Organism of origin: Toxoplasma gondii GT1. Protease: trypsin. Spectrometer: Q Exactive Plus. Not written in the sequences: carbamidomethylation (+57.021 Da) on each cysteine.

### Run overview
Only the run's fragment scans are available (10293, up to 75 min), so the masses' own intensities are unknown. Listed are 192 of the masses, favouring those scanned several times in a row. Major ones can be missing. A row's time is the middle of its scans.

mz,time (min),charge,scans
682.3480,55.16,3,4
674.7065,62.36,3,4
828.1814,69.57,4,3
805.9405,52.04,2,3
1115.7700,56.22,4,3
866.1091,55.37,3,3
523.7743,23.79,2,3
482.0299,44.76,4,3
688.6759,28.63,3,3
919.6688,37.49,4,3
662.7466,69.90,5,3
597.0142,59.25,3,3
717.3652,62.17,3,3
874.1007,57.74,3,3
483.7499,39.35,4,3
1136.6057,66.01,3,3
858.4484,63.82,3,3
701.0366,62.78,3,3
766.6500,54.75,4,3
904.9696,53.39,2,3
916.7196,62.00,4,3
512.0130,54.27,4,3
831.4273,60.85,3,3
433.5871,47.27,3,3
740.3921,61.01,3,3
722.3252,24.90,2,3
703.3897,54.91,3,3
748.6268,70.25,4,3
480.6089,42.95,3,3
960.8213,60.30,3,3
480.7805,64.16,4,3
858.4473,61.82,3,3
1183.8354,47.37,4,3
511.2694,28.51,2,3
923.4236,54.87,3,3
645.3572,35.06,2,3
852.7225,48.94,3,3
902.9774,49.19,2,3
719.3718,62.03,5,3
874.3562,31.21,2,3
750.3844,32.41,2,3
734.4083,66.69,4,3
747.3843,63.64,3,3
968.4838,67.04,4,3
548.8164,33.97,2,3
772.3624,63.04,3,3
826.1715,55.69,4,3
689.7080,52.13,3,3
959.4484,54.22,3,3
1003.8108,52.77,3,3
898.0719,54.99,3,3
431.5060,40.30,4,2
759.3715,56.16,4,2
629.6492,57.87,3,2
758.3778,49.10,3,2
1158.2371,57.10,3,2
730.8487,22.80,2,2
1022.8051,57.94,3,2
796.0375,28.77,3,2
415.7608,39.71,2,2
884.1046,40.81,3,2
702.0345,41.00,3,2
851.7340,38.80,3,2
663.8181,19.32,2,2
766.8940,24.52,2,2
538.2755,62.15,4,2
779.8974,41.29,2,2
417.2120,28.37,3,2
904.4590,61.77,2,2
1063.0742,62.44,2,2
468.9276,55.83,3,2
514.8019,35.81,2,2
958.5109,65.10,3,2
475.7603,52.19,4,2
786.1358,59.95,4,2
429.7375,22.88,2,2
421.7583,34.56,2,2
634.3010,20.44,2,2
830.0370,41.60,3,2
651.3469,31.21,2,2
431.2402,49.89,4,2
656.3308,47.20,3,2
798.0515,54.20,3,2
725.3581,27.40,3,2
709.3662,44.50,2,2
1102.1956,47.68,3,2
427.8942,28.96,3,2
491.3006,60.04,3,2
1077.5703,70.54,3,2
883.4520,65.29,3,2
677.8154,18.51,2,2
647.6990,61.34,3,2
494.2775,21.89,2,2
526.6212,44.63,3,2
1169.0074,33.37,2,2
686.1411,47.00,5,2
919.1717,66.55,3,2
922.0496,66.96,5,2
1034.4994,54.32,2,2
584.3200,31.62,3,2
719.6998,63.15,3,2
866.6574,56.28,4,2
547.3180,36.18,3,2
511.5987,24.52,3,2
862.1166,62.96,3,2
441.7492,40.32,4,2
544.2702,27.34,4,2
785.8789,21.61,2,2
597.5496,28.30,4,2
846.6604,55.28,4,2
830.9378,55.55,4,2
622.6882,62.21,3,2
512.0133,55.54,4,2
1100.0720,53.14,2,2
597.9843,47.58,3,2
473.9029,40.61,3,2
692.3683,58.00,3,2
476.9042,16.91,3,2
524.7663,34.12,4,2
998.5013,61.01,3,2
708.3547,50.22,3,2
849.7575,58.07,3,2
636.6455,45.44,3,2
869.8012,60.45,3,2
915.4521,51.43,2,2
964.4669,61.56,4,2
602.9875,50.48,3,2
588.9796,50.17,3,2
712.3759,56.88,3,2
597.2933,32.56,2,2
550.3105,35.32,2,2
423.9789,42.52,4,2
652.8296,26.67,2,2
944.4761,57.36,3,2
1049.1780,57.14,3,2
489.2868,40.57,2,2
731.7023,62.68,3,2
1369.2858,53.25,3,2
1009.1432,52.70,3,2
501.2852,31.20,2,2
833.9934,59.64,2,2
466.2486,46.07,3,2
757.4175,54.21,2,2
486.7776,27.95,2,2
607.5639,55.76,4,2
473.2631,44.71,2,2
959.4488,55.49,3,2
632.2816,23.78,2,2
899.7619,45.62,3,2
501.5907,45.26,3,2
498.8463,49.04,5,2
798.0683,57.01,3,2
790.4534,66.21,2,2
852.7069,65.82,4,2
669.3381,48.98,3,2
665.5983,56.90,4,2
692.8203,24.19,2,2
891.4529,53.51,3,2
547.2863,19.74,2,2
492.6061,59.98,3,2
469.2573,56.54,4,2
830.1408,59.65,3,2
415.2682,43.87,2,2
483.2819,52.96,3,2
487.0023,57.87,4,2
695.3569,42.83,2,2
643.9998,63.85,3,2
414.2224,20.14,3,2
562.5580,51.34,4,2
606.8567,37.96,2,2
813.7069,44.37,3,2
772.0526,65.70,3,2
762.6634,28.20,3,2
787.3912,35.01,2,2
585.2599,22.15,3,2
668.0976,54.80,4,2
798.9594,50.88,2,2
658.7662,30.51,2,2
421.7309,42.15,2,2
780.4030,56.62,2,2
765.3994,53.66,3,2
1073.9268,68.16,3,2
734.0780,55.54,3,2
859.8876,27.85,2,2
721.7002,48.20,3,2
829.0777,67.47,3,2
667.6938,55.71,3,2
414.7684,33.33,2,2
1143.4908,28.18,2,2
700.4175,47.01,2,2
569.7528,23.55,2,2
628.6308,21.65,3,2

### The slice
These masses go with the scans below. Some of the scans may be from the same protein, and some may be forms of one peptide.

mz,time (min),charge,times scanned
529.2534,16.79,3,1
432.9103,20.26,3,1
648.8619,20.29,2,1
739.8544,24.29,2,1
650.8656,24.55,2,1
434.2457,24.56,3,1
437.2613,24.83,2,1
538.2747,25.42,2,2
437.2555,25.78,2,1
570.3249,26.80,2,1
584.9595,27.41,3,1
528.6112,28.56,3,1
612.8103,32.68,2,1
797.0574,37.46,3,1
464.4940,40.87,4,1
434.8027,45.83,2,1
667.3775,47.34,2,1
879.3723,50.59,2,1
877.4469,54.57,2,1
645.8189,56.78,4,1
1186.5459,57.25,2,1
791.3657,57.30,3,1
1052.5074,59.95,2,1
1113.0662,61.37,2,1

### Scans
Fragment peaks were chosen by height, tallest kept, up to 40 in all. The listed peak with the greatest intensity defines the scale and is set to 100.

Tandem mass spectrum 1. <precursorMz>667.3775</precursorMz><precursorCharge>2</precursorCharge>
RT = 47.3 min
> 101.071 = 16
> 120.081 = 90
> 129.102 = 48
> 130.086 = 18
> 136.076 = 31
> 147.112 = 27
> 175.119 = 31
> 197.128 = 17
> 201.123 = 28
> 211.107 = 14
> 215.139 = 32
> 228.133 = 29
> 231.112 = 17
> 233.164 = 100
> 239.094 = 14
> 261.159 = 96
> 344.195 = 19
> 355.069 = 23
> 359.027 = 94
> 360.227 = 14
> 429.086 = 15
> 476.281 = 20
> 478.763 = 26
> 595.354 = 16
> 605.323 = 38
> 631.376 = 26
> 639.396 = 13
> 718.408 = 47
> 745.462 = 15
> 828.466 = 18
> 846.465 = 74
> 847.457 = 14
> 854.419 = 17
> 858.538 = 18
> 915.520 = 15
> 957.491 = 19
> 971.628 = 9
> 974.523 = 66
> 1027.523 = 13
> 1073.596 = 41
Ions assigned:
y1 175.119
y4 476.281
y5 605.323
y6 718.408
y7 846.465
y8 974.523
y9 1073.596
b2 261.159
b3 360.227
y8-NH3 957.491
y8-H2O²⁺ 478.763
a2 233.164
int. SL 201.123
int. VQ 228.133
imm(Q) 101.071
imm(F) 120.081
Peptide call: FLVQQLETSLR - confident

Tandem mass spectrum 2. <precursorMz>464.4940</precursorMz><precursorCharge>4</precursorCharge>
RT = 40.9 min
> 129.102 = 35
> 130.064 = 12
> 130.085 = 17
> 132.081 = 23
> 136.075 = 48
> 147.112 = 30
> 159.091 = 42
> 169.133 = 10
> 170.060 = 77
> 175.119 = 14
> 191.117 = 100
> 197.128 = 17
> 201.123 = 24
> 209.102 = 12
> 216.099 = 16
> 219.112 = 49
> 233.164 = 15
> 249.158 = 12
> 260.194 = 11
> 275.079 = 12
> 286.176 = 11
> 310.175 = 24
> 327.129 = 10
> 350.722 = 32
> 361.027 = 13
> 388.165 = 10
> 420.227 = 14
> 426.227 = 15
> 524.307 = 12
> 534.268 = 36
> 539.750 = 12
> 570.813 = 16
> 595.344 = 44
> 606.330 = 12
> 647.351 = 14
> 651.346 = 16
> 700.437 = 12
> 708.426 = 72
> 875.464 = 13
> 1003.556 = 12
Ions assigned:
y1 147.112
y2 260.194
y3 420.227
y4 534.268
y5 647.351
y7 875.464
y8 1003.556
y9²⁺ 570.813
y10²⁺ 606.330
y1-H2O 129.102
y1-NH3 130.085
b9-NH3²⁺ 539.750
int. LNC 388.165
imm(W) 159.091
Peptide call: WESQIAHKDILNCLK - confident

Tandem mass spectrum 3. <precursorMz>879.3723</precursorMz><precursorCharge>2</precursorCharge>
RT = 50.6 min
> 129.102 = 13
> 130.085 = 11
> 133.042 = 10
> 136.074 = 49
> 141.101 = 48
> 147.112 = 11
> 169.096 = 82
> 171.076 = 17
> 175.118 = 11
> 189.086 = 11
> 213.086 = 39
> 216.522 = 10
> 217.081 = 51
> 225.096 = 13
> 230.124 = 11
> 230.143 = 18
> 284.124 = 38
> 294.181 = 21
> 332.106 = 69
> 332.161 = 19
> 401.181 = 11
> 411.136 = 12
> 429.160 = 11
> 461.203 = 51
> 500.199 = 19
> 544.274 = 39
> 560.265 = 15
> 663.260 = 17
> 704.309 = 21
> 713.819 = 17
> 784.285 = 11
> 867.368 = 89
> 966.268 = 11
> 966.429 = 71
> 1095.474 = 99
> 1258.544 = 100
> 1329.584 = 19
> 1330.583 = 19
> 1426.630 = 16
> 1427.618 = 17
Ions assigned:
y1 147.112
y2 294.181
y4 544.274
y5 704.309
y6 867.368
y7 966.429
y8 1095.474
y9 1258.544
y10 1329.584
y11 1426.630
y11²⁺ 713.819
b2 217.081
b3 332.106
b4 429.160
b5 500.199
b6 663.260
y1-H2O 129.102
y1-NH3 130.085
a2 189.086
int. PA-CO 141.101
int. PA 169.096
int. DP 213.086
int. DPA 284.124
int. PAY 332.161
int. PAYE 461.203
imm(C(cam)) 133.042
imm(Y) 136.074
y10+i 1330.583
Peptide call: TDDPAYEVYCSYFK - confident

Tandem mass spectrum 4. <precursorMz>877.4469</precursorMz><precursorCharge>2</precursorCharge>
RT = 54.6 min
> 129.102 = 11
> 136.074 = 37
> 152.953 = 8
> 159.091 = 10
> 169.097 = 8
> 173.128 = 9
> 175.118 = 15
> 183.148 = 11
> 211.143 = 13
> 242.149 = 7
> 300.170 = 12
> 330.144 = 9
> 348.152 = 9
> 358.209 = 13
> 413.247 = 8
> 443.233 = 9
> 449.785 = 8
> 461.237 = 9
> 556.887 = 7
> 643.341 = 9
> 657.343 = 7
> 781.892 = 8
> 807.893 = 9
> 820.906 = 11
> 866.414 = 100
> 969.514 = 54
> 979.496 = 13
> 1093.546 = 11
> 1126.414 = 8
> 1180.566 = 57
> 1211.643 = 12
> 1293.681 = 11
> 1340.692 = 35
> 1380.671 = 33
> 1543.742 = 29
Ions assigned:
y1 175.118
y7 866.414
y8 979.496
y9 1093.546
y10 1180.566
y12 1380.671
y13 1543.742
y14²⁺ 820.906
b2 211.143
b4 461.237
b4-H2O 443.233
b6-H2O 643.341
a2 183.148
int. PYS-H2O 330.144
int. PYS 348.152
imm(Y) 136.074
imm(W) 159.091
Peptide call: LPYSLSNLPSSFWSR - confident

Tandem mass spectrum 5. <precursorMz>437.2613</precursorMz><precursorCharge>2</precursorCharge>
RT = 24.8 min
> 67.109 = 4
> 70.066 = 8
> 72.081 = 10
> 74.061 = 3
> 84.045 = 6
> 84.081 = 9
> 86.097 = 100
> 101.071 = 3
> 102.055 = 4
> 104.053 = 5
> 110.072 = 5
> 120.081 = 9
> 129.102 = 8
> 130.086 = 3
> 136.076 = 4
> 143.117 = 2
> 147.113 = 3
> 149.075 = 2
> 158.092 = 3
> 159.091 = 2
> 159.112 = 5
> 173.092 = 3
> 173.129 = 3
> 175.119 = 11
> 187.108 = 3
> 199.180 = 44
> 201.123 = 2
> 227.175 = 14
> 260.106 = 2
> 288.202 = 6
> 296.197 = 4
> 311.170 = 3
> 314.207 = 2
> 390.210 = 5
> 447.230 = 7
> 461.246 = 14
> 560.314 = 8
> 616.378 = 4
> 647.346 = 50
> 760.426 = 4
Ions assigned:
y1 175.119
y3 390.210
y4 461.246
y5 560.314
y6 647.346
y7 760.426
b2 227.175
b3 314.207
y1-NH3 158.092
b3-H2O 296.197
a2 199.180
int. SV-CO 159.112
int. LS-CO 173.129
int. SV 187.108
int. LS 201.123
imm(V) 72.081
imm(Q-NH3) 84.045
imm(L/I) 86.097
imm(Q) 101.071
Peptide call: LLSVAQSR - confident

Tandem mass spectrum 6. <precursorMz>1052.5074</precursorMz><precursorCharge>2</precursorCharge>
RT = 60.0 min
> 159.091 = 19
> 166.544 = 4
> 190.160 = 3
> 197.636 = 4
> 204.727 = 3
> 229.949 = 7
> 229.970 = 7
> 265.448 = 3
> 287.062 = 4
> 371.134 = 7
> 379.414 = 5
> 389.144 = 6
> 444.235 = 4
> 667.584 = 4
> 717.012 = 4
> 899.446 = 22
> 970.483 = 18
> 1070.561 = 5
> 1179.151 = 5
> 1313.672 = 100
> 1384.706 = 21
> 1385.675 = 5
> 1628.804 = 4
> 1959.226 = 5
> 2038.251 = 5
Ions assigned:
y8 899.446
y9 970.483
y12 1313.672
y13 1384.706
b3 389.144
b3-H2O 371.134
imm(W) 159.091
Peptide call: DSWMSLAPFVAPNNAAAWR - probable

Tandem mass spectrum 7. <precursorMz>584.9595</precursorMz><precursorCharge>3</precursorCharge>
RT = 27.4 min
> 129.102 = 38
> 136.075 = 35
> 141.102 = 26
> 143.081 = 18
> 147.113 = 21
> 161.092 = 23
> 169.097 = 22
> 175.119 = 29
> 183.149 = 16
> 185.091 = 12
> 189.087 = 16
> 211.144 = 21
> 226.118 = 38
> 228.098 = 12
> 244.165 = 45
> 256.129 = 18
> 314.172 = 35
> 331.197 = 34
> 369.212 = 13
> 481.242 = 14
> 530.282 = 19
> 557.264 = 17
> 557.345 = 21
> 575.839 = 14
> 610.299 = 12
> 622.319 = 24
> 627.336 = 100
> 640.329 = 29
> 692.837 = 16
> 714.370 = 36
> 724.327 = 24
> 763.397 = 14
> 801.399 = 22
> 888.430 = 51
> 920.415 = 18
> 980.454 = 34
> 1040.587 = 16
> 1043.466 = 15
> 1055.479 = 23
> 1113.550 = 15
Ions assigned:
y1 175.119
y4 530.282
y5 627.336
y5²⁺ 314.172
y6 714.370
y7 801.399
y8 888.430
y10 1113.550
y13²⁺ 692.837
b2 211.144
b4 369.212
b7 640.329
b7-H2O 622.319
a2 183.149
int. PA-CO 141.102
int. PA 169.097
int. SP 185.091
int. PQ 226.118
int. PAS 256.129
Peptide call: LPASPSSPQSSSPAFHR - confident

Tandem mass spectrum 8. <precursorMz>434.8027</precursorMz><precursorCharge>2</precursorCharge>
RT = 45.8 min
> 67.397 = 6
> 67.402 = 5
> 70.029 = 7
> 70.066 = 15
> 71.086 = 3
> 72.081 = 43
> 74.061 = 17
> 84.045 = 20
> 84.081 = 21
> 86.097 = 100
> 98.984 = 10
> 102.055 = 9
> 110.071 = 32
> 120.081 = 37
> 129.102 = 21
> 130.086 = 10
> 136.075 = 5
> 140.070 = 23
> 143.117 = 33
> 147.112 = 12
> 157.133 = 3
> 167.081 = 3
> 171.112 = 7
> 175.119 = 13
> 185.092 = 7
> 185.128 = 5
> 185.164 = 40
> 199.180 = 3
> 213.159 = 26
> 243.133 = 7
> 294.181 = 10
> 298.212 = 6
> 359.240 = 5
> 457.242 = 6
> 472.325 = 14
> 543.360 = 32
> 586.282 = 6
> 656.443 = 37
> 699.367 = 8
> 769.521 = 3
Ions assigned:
y1 175.119
y3 359.240
y5 543.360
y6 656.443
y7 769.521
b2 213.159
a2 185.164
int. LA-CO 157.133
int. LA 185.128
int. LLA 298.212
imm(V) 72.081
imm(L/I) 86.097
Peptide call: VLLLAALR - probable

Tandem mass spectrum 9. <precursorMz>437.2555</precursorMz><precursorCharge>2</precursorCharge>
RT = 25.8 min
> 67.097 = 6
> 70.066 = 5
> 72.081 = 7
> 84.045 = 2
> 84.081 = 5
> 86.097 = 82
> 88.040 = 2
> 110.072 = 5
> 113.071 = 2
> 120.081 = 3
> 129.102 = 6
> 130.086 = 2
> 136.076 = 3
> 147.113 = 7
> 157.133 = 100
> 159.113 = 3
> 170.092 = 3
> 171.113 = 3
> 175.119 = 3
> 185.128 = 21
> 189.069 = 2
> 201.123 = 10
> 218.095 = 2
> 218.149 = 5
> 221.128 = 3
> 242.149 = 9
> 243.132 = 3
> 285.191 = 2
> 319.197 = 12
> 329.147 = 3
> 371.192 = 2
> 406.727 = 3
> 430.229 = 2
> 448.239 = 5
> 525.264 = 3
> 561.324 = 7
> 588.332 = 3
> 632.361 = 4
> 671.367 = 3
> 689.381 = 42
Ions assigned:
y1 147.113
y2 218.149
y3 319.197
y4 448.239
y5 561.324
y6 632.361
y7 689.381
b2 185.128
b3 242.149
y1-H2O 129.102
y1-NH3 130.086
y2-NH3 201.123
y4-H2O 430.229
y7-H2O 671.367
a2 157.133
int. LG 171.113
int. LE 243.132
int. GALE 371.192
imm(E-H2O) 84.045
imm(K-NH3) 84.081
imm(L/I) 86.097
Peptide call: ALGALETAK - confident

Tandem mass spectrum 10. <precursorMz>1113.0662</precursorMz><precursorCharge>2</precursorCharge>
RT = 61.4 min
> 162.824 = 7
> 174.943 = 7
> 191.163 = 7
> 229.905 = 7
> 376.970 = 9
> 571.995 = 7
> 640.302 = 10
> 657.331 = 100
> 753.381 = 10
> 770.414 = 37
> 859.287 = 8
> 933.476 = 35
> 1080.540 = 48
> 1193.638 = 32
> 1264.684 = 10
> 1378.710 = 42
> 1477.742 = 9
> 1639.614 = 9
Ions assigned:
y5 657.331
y6 770.414
y7 933.476
y8 1080.540
y9 1193.638
y11 1378.710
y5-NH3 640.302
y6-NH3 753.381
Peptide call: LFSLGDDVNALFYLPEQQR - probable

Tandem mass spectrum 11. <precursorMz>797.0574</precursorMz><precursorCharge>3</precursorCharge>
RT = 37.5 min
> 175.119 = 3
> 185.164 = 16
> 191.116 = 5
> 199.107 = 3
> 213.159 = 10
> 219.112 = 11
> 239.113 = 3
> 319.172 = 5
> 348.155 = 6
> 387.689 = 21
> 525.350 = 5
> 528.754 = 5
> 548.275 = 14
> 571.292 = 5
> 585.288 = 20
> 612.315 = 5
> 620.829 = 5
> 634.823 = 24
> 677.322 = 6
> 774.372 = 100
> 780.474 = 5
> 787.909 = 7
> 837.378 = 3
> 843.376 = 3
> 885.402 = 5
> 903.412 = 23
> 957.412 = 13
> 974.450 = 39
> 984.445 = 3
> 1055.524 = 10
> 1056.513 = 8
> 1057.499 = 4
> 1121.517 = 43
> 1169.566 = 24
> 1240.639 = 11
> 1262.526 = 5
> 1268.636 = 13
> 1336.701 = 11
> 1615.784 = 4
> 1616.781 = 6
Ions assigned:
y1 175.119
y3 319.172
y5 548.275
y6 677.322
y7 774.372
y7²⁺ 387.689
y8 903.412
y9 974.450
y10 1121.517
b2 213.159
b5 525.350
b8 780.474
b10 1055.524
b11 1169.566
b11²⁺ 585.288
b12 1268.636
b12²⁺ 634.823
b15 1615.784
y8-H2O 885.402
a2 185.164
a12 1240.639
int. FA-CO 191.116
int. FA 219.112
int. FAE 348.155
b15+i 1616.781
Peptide call: VLGVRPSACDNVFAEPETQSGR - confident

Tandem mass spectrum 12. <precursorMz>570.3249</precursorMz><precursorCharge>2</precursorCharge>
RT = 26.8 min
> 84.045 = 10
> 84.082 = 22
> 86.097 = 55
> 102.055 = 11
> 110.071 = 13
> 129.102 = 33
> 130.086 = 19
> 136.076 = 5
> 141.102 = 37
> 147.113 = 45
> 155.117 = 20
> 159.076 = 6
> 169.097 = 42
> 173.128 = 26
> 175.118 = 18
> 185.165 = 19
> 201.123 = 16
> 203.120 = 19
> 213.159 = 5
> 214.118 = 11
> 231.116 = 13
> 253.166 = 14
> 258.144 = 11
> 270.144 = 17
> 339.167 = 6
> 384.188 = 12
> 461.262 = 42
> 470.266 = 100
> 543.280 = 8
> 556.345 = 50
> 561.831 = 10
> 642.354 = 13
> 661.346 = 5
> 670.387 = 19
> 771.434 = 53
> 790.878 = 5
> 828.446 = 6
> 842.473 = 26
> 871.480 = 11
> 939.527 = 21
Ions assigned:
y1 147.113
y6 556.345
y7 670.387
y8 771.434
y9 842.473
y10 939.527
b2 201.123
b5 470.266
y1-H2O 129.102
y1-NH3 130.086
y10-H2O²⁺ 461.262
a2 173.128
int. PA-CO 141.102
int. PA 169.097
int. AAA 214.118
int. PAT 270.144
int. PATN 384.188
imm(K-NH3) 84.082
imm(L/I) 86.097
Peptide call: LSPATNPAAAVK - confident

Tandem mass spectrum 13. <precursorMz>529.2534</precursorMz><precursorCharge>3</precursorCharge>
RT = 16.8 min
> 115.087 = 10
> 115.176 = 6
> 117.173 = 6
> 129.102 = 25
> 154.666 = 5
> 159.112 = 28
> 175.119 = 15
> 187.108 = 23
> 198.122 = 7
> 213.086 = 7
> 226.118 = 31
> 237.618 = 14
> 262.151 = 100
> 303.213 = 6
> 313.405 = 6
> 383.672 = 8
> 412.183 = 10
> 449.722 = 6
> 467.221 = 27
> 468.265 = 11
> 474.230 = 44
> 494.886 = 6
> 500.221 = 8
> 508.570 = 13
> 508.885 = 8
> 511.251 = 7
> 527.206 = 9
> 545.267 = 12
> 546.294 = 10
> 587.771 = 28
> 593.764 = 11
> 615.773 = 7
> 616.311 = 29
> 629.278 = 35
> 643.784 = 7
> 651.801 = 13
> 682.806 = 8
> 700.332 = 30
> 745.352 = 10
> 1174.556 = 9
Ions assigned:
y1 175.119
y2 262.151
y4 474.230
y4²⁺ 237.618
y5 545.267
y6 616.311
y7 745.352
y11²⁺ 587.771
y12²⁺ 651.801
y13²⁺ 700.332
y13³⁺ 467.221
b2 187.108
a2 159.112
int. PQ-CO 198.122
int. PD 213.086
int. PQ 226.118
int. PQAD 412.183
Peptide call: VSPQADDKEAAPDSR - confident

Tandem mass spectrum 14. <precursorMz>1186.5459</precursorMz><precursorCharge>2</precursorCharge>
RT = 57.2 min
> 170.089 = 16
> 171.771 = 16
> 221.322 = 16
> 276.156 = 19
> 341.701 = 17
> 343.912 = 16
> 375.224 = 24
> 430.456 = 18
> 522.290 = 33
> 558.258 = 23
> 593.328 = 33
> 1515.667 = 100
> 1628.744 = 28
Ions assigned:
y2 276.156
y3 375.224
y4 522.290
y5 593.328
y12 1515.667
y13 1628.744
b5 558.258
Peptide call: VNTNEWLDSDQYWQAFVEK - probable

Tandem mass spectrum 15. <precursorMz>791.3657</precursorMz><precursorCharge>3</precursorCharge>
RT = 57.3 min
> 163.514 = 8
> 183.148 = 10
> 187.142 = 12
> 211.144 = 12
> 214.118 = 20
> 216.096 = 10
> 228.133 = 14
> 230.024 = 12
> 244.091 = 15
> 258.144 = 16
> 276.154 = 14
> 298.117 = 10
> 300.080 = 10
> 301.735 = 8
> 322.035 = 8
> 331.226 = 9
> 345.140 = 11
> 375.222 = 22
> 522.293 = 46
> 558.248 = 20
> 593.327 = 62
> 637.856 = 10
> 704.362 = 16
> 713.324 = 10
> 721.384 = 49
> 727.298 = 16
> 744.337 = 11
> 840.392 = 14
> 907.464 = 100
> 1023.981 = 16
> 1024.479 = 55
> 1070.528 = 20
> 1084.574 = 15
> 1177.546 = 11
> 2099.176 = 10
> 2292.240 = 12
The same neutral mass as scan 14, in a different charge state and at about the same time. The peaks in common include scan 14's b5, y2, y3, y4 and y5.
Ions assigned:
y2 276.154
y3 375.222
y4 522.293
y5 593.327
y6 721.384
y7 907.464
y8 1070.528
b2 214.118
b5 558.248
b6 744.337
y2-H2O 258.144
y6-NH3 704.362
b6-NH3 727.298
b7-NH3 840.392
int. NT 216.096
int. NE 244.091
int. TNE 345.140
Peptide call: VNTNEWLDSDQYWQAFVEK - confident

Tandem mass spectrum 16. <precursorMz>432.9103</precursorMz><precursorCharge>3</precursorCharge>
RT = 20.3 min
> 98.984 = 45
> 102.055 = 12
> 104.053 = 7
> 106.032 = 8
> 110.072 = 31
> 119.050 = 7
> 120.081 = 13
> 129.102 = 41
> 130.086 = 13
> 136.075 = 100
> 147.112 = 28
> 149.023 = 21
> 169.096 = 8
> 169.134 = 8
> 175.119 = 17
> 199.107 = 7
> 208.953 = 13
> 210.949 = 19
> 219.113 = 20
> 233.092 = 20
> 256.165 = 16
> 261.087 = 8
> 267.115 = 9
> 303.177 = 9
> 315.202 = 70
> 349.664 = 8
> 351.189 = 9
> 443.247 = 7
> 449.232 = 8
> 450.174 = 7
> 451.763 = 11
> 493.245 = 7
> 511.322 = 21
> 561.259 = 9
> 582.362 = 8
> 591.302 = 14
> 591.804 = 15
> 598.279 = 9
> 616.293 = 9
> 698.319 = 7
Ions assigned:
y1 147.112
y3 315.202
y5 511.322
y5²⁺ 256.165
y6 582.362
b6 616.293
y1-H2O 129.102
y1-NH3 130.086
b6-H2O 598.279
a1 102.055
Peptide call: EKAESAVAPVPAK - probable

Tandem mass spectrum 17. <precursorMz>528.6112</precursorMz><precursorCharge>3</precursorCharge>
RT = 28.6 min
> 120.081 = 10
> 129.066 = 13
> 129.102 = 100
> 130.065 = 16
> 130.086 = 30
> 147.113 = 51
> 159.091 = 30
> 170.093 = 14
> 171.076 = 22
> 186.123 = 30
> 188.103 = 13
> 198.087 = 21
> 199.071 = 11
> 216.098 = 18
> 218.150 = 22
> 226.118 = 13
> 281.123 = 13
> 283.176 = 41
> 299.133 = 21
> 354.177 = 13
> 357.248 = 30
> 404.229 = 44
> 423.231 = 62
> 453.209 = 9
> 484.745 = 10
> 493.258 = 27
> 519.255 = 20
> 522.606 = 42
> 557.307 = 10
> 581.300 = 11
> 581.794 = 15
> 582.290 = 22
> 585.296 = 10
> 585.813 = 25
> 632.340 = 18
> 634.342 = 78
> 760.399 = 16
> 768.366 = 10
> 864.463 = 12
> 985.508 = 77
Ions assigned:
y1 147.113
y2 218.150
y3 404.229
y4 519.255
y5 632.340
y6 760.399
y8 985.508
y8²⁺ 493.258
y9²⁺ 557.307
y10²⁺ 585.813
y11²⁺ 634.342
y11³⁺ 423.231
b2 216.098
y1-H2O 129.102
y1-NH3 130.086
y8-NH3²⁺ 484.745
b2-H2O 198.087
b2-NH3 199.071
b3-H2O 299.133
b5-H2O 453.209
b6-H2O 581.300
b6-NH3 582.290
b11-H2O²⁺ 581.794
a2 188.103
precursor-H2O³⁺ 522.606
int. GK 186.123
int. PQ 226.118
int. PGK 283.176
int. PQQ 354.177
int. PQQIDW 768.366
imm(W) 159.091
Peptide call: QSTPGKPQQIDWAK - confident

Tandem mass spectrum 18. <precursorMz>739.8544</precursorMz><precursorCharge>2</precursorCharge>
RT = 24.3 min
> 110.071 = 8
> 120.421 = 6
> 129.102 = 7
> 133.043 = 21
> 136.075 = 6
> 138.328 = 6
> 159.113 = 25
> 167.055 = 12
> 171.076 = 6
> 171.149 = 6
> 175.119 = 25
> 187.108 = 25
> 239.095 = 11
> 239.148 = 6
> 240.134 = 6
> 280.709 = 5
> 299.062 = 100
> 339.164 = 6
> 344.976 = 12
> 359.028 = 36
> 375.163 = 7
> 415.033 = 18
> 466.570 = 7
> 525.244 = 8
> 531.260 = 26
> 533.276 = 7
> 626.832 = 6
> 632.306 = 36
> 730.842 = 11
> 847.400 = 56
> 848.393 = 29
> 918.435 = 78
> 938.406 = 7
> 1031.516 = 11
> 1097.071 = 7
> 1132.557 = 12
Ions assigned:
y1 175.119
y7 531.260
y11 918.435
y12 1031.516
y13 1132.557
b2 187.108
b6 632.306
b8 847.400
a2 159.113
precursor-H2O²⁺ 730.842
imm(C(cam)) 133.043
Peptide call: SVCTLASQTGGGGGAR - confident

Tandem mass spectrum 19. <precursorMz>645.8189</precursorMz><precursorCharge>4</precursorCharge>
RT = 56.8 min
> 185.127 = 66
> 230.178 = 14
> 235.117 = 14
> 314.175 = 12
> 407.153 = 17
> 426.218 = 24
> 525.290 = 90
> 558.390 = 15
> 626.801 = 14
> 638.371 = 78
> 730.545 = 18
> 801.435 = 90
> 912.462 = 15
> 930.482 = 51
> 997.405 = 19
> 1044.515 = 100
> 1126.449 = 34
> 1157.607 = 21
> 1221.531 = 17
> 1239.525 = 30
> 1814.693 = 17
Ions assigned:
y3 426.218
y4 525.290
y5 638.371
y6 801.435
y7 930.482
y8 1044.515
y9 1157.607
b2 185.127
b3 314.175
y7-H2O 912.462
int. PH 235.117
int. NEY 407.153
Peptide call: ALETNPHDTMAELLNEYIVNHR - probable

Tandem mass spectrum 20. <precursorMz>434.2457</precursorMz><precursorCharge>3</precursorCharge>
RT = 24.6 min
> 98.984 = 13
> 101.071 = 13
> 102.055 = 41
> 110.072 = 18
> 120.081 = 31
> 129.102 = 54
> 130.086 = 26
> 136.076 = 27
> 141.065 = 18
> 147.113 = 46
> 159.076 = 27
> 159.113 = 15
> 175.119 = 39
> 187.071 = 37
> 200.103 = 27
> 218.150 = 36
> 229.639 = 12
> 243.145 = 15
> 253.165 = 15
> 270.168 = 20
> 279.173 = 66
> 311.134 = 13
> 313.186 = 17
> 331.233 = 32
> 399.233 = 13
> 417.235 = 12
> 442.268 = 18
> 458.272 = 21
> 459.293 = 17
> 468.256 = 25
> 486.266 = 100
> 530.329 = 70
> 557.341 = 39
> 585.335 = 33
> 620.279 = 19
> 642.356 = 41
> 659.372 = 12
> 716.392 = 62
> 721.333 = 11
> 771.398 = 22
Ions assigned:
y1 147.113
y2 218.150
y3 331.233
y4 459.293
y5 530.329
y6 659.372
y7 716.392
b3 399.233
b4 486.266
b5 585.335
b6 642.356
b7 771.398
y1-H2O 129.102
y1-NH3 130.086
y4-NH3 442.268
b2-NH3 253.165
b4-H2O 468.256
a4 458.272
a5 557.341
int. GE-CO 159.076
int. GE 187.071
int. AQ 200.103
int. AQL 313.186
imm(Q) 101.071
imm(E) 102.055
Peptide call: LRESVGEAQLAK - confident

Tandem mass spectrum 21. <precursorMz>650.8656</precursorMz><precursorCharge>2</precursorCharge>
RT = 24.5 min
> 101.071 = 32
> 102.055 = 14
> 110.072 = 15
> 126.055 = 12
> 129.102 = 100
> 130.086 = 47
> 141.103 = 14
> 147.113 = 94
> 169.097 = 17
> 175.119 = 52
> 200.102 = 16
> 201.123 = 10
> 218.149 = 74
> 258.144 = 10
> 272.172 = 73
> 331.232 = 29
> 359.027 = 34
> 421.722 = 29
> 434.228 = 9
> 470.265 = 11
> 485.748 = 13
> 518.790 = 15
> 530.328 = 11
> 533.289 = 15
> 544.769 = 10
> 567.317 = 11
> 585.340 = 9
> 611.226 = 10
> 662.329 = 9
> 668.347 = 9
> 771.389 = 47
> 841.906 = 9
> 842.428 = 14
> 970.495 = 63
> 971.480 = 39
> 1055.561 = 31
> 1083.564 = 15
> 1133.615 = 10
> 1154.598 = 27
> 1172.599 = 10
The same neutral mass as scan 20, in a different charge state and at about the same time. Shared peaks include that scan's b5, b7, y1, y2, y3 and y5.
Ions assigned:
y1 147.113
y2 218.149
y3 331.232
y5 530.328
b5 585.340
b7 771.389
b8 842.428
b8²⁺ 421.722
b9 970.495
b9²⁺ 485.748
b10 1083.564
b11 1154.598
y1-H2O 129.102
y1-NH3 130.086
y2-NH3 201.123
b5-H2O 567.317
b10-H2O²⁺ 533.289
int. AQ 200.102
imm(Q) 101.071
imm(E) 102.055
Peptide call: LRESVGEAQLAK - confident

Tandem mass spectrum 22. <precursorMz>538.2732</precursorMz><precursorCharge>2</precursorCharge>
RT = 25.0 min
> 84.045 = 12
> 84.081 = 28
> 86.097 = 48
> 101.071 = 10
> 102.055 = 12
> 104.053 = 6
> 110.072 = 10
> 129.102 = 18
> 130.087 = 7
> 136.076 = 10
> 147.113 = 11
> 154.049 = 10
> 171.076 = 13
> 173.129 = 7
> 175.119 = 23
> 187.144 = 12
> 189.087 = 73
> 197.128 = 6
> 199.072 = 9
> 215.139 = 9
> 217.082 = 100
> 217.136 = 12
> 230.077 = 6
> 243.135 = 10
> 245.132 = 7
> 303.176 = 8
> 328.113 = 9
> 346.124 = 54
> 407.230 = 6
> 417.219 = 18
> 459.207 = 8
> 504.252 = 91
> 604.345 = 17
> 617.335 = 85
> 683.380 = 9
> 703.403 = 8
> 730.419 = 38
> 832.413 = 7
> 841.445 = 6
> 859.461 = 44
Ions assigned:
y1 175.119
y3 303.176
y4 417.219
y5 504.252
y6 617.335
y7 730.419
y8 859.461
b2 217.082
b3 346.124
b4 459.207
y8-H2O 841.445
b2-H2O 199.072
b3-H2O 328.113
a2 189.087
int. EL-CO 215.139
int. EL 243.135
imm(E-H2O) 84.045
imm(L/I) 86.097
imm(E) 102.055
Peptide call: SEELLSNGAR - confident

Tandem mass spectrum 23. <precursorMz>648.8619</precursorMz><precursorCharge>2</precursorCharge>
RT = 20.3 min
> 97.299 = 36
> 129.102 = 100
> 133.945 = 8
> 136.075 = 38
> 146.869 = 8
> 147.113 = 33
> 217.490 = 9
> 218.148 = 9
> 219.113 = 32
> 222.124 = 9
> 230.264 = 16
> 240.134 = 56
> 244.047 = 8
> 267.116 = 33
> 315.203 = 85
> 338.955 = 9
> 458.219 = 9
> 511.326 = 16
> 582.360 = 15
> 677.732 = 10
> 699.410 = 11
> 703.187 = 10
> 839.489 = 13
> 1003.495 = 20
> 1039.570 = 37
The same neutral mass as scan 16, in a different charge state and at about the same time. Shared peaks include scan 16's y1, y3, y5 and y6.
Ions assigned:
y1 147.113
y2 218.148
y3 315.203
y5 511.326
y6 582.360
y9 839.489
y11 1039.570
b4 458.219
y1-H2O 129.102
b2-H2O 240.134
Peptide call: EKAESAVAPVPAK - confident

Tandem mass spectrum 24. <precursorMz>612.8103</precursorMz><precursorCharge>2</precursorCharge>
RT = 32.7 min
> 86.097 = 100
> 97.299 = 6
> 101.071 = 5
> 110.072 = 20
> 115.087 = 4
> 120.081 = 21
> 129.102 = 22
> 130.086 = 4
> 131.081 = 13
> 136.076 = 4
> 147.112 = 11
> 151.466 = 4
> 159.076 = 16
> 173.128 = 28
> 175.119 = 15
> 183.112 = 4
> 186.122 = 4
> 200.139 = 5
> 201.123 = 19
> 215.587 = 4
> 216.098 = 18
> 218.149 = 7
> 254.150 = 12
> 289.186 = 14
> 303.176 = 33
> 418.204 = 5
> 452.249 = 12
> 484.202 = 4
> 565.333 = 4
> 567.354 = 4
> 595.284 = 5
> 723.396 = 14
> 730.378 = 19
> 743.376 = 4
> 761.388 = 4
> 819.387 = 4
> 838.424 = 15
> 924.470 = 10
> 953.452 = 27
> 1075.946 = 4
Ions assigned:
y1 147.112
y2 218.149
y3 289.186
y4 452.249
y5 565.333
y7 723.396
y8 838.424
y9 953.452
b2 159.076
y1-H2O 129.102
y1-NH3 130.086
y2-H2O 200.139
y2-NH3 201.123
b3-H2O 254.150
b5-H2O 484.202
a2 131.081
imm(L/I) 86.097
imm(Y) 136.076
Peptide call: ASLDDGTLYAAK - confident

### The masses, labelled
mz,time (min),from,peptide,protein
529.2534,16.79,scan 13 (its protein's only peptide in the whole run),VSPQADDKEAAPDSR,Oxysterol-binding protein (S7UGS9) (rests on one peptide)
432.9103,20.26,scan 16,EKAESAVAPVPAK,Putative splicing factor 3A subunit 2 (A0A125YVA9)
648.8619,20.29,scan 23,EKAESAVAPVPAK,Putative splicing factor 3A subunit 2 (A0A125YVA9)
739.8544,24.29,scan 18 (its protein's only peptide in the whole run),SVCTLASQTGGGGGAR,Transmembrane protein (S7V0T0) (rests on one peptide)
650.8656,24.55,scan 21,LRESVGEAQLAK,Peptidase M16 inactive domain-containing protein (S7W5N7)
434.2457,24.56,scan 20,LRESVGEAQLAK,Peptidase M16 inactive domain-containing protein (S7W5N7)
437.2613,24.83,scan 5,LLSVAQSR,Uncharacterized protein (S7V493)
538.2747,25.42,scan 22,SEELLSNGAR,Uncharacterized protein (S7V493)
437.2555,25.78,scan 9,ALGALETAK,Uncharacterized protein (S7V493)
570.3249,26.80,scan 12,LSPATNPAAAVK,Peptidase M16 inactive domain-containing protein (S7W5N7)
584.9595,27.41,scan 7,LPASPSSPQSSSPAFHR,Peptidase M16 inactive domain-containing protein (S7W5N7)
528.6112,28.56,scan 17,QSTPGKPQQIDWAK,Uncharacterized protein (S7V493)
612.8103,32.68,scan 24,ASLDDGTLYAAK,non-specific serine/threonine protein kinase (S7UXU9)
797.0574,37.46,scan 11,VLGVRPSACDNVFAEPETQSGR,Peptidase M16 inactive domain-containing protein (S7W5N7)
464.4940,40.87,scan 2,WESQIAHKDILNCLK,Uncharacterized protein (S7V493)
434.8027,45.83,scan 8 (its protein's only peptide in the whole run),VLLLAALR,Shikimate dehydrogenase substrate binding domain-containing protein (S7US13) (rests on one peptide)
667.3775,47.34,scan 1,FLVQQLETSLR,Peptidase M16 inactive domain-containing protein (S7W5N7)
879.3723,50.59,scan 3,TDDPAYEVYCSYFK,Uncharacterized protein (S7V493)
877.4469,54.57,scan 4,LPYSLSNLPSSFWSR,non-specific serine/threonine protein kinase (S7UXU9)
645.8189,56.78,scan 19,ALETNPHDTMAELLNEYIVNHR,Peptidase M16 inactive domain-containing protein (S7W5N7)
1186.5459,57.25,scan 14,VNTNEWLDSDQYWQAFVEK,Uncharacterized protein (S7V493)
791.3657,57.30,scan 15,VNTNEWLDSDQYWQAFVEK,Uncharacterized protein (S7V493)
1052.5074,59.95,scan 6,DSWMSLAPFVAPNNAAAWR,Uncharacterized protein (S7V493)
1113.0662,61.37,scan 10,LFSLGDDVNALFYLPEQQR,Uncharacterized protein (S7V493)

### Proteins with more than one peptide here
- Scans 1, 7, 11, 12, 19, 20 and 21: 6 peptides of Peptidase M16 inactive domain-containing protein (TGGT1_214490, S7W5N7). These scans cover residues 349-365, 525-546, 614-625, 903-913, 1036-1057 and 1141-1152 of its 1353 residues.
- Scans 2, 3, 5, 6, 9, 10, 14, 15, 17 and 22: 9 peptides of Uncharacterized protein (TGGT1_268835, S7V493). These scans cover residues 152-170, 186-214, 227-235, 264-273, 287-305, 405-412, 493-511 and 575-588 of its 669 residues.
- Scans 4 and 24: 2 peptides of non-specific serine/threonine protein kinase (TGGT1_262730, S7UXU9). These scans cover residues 393-404 and 618-632 of its 707 residues.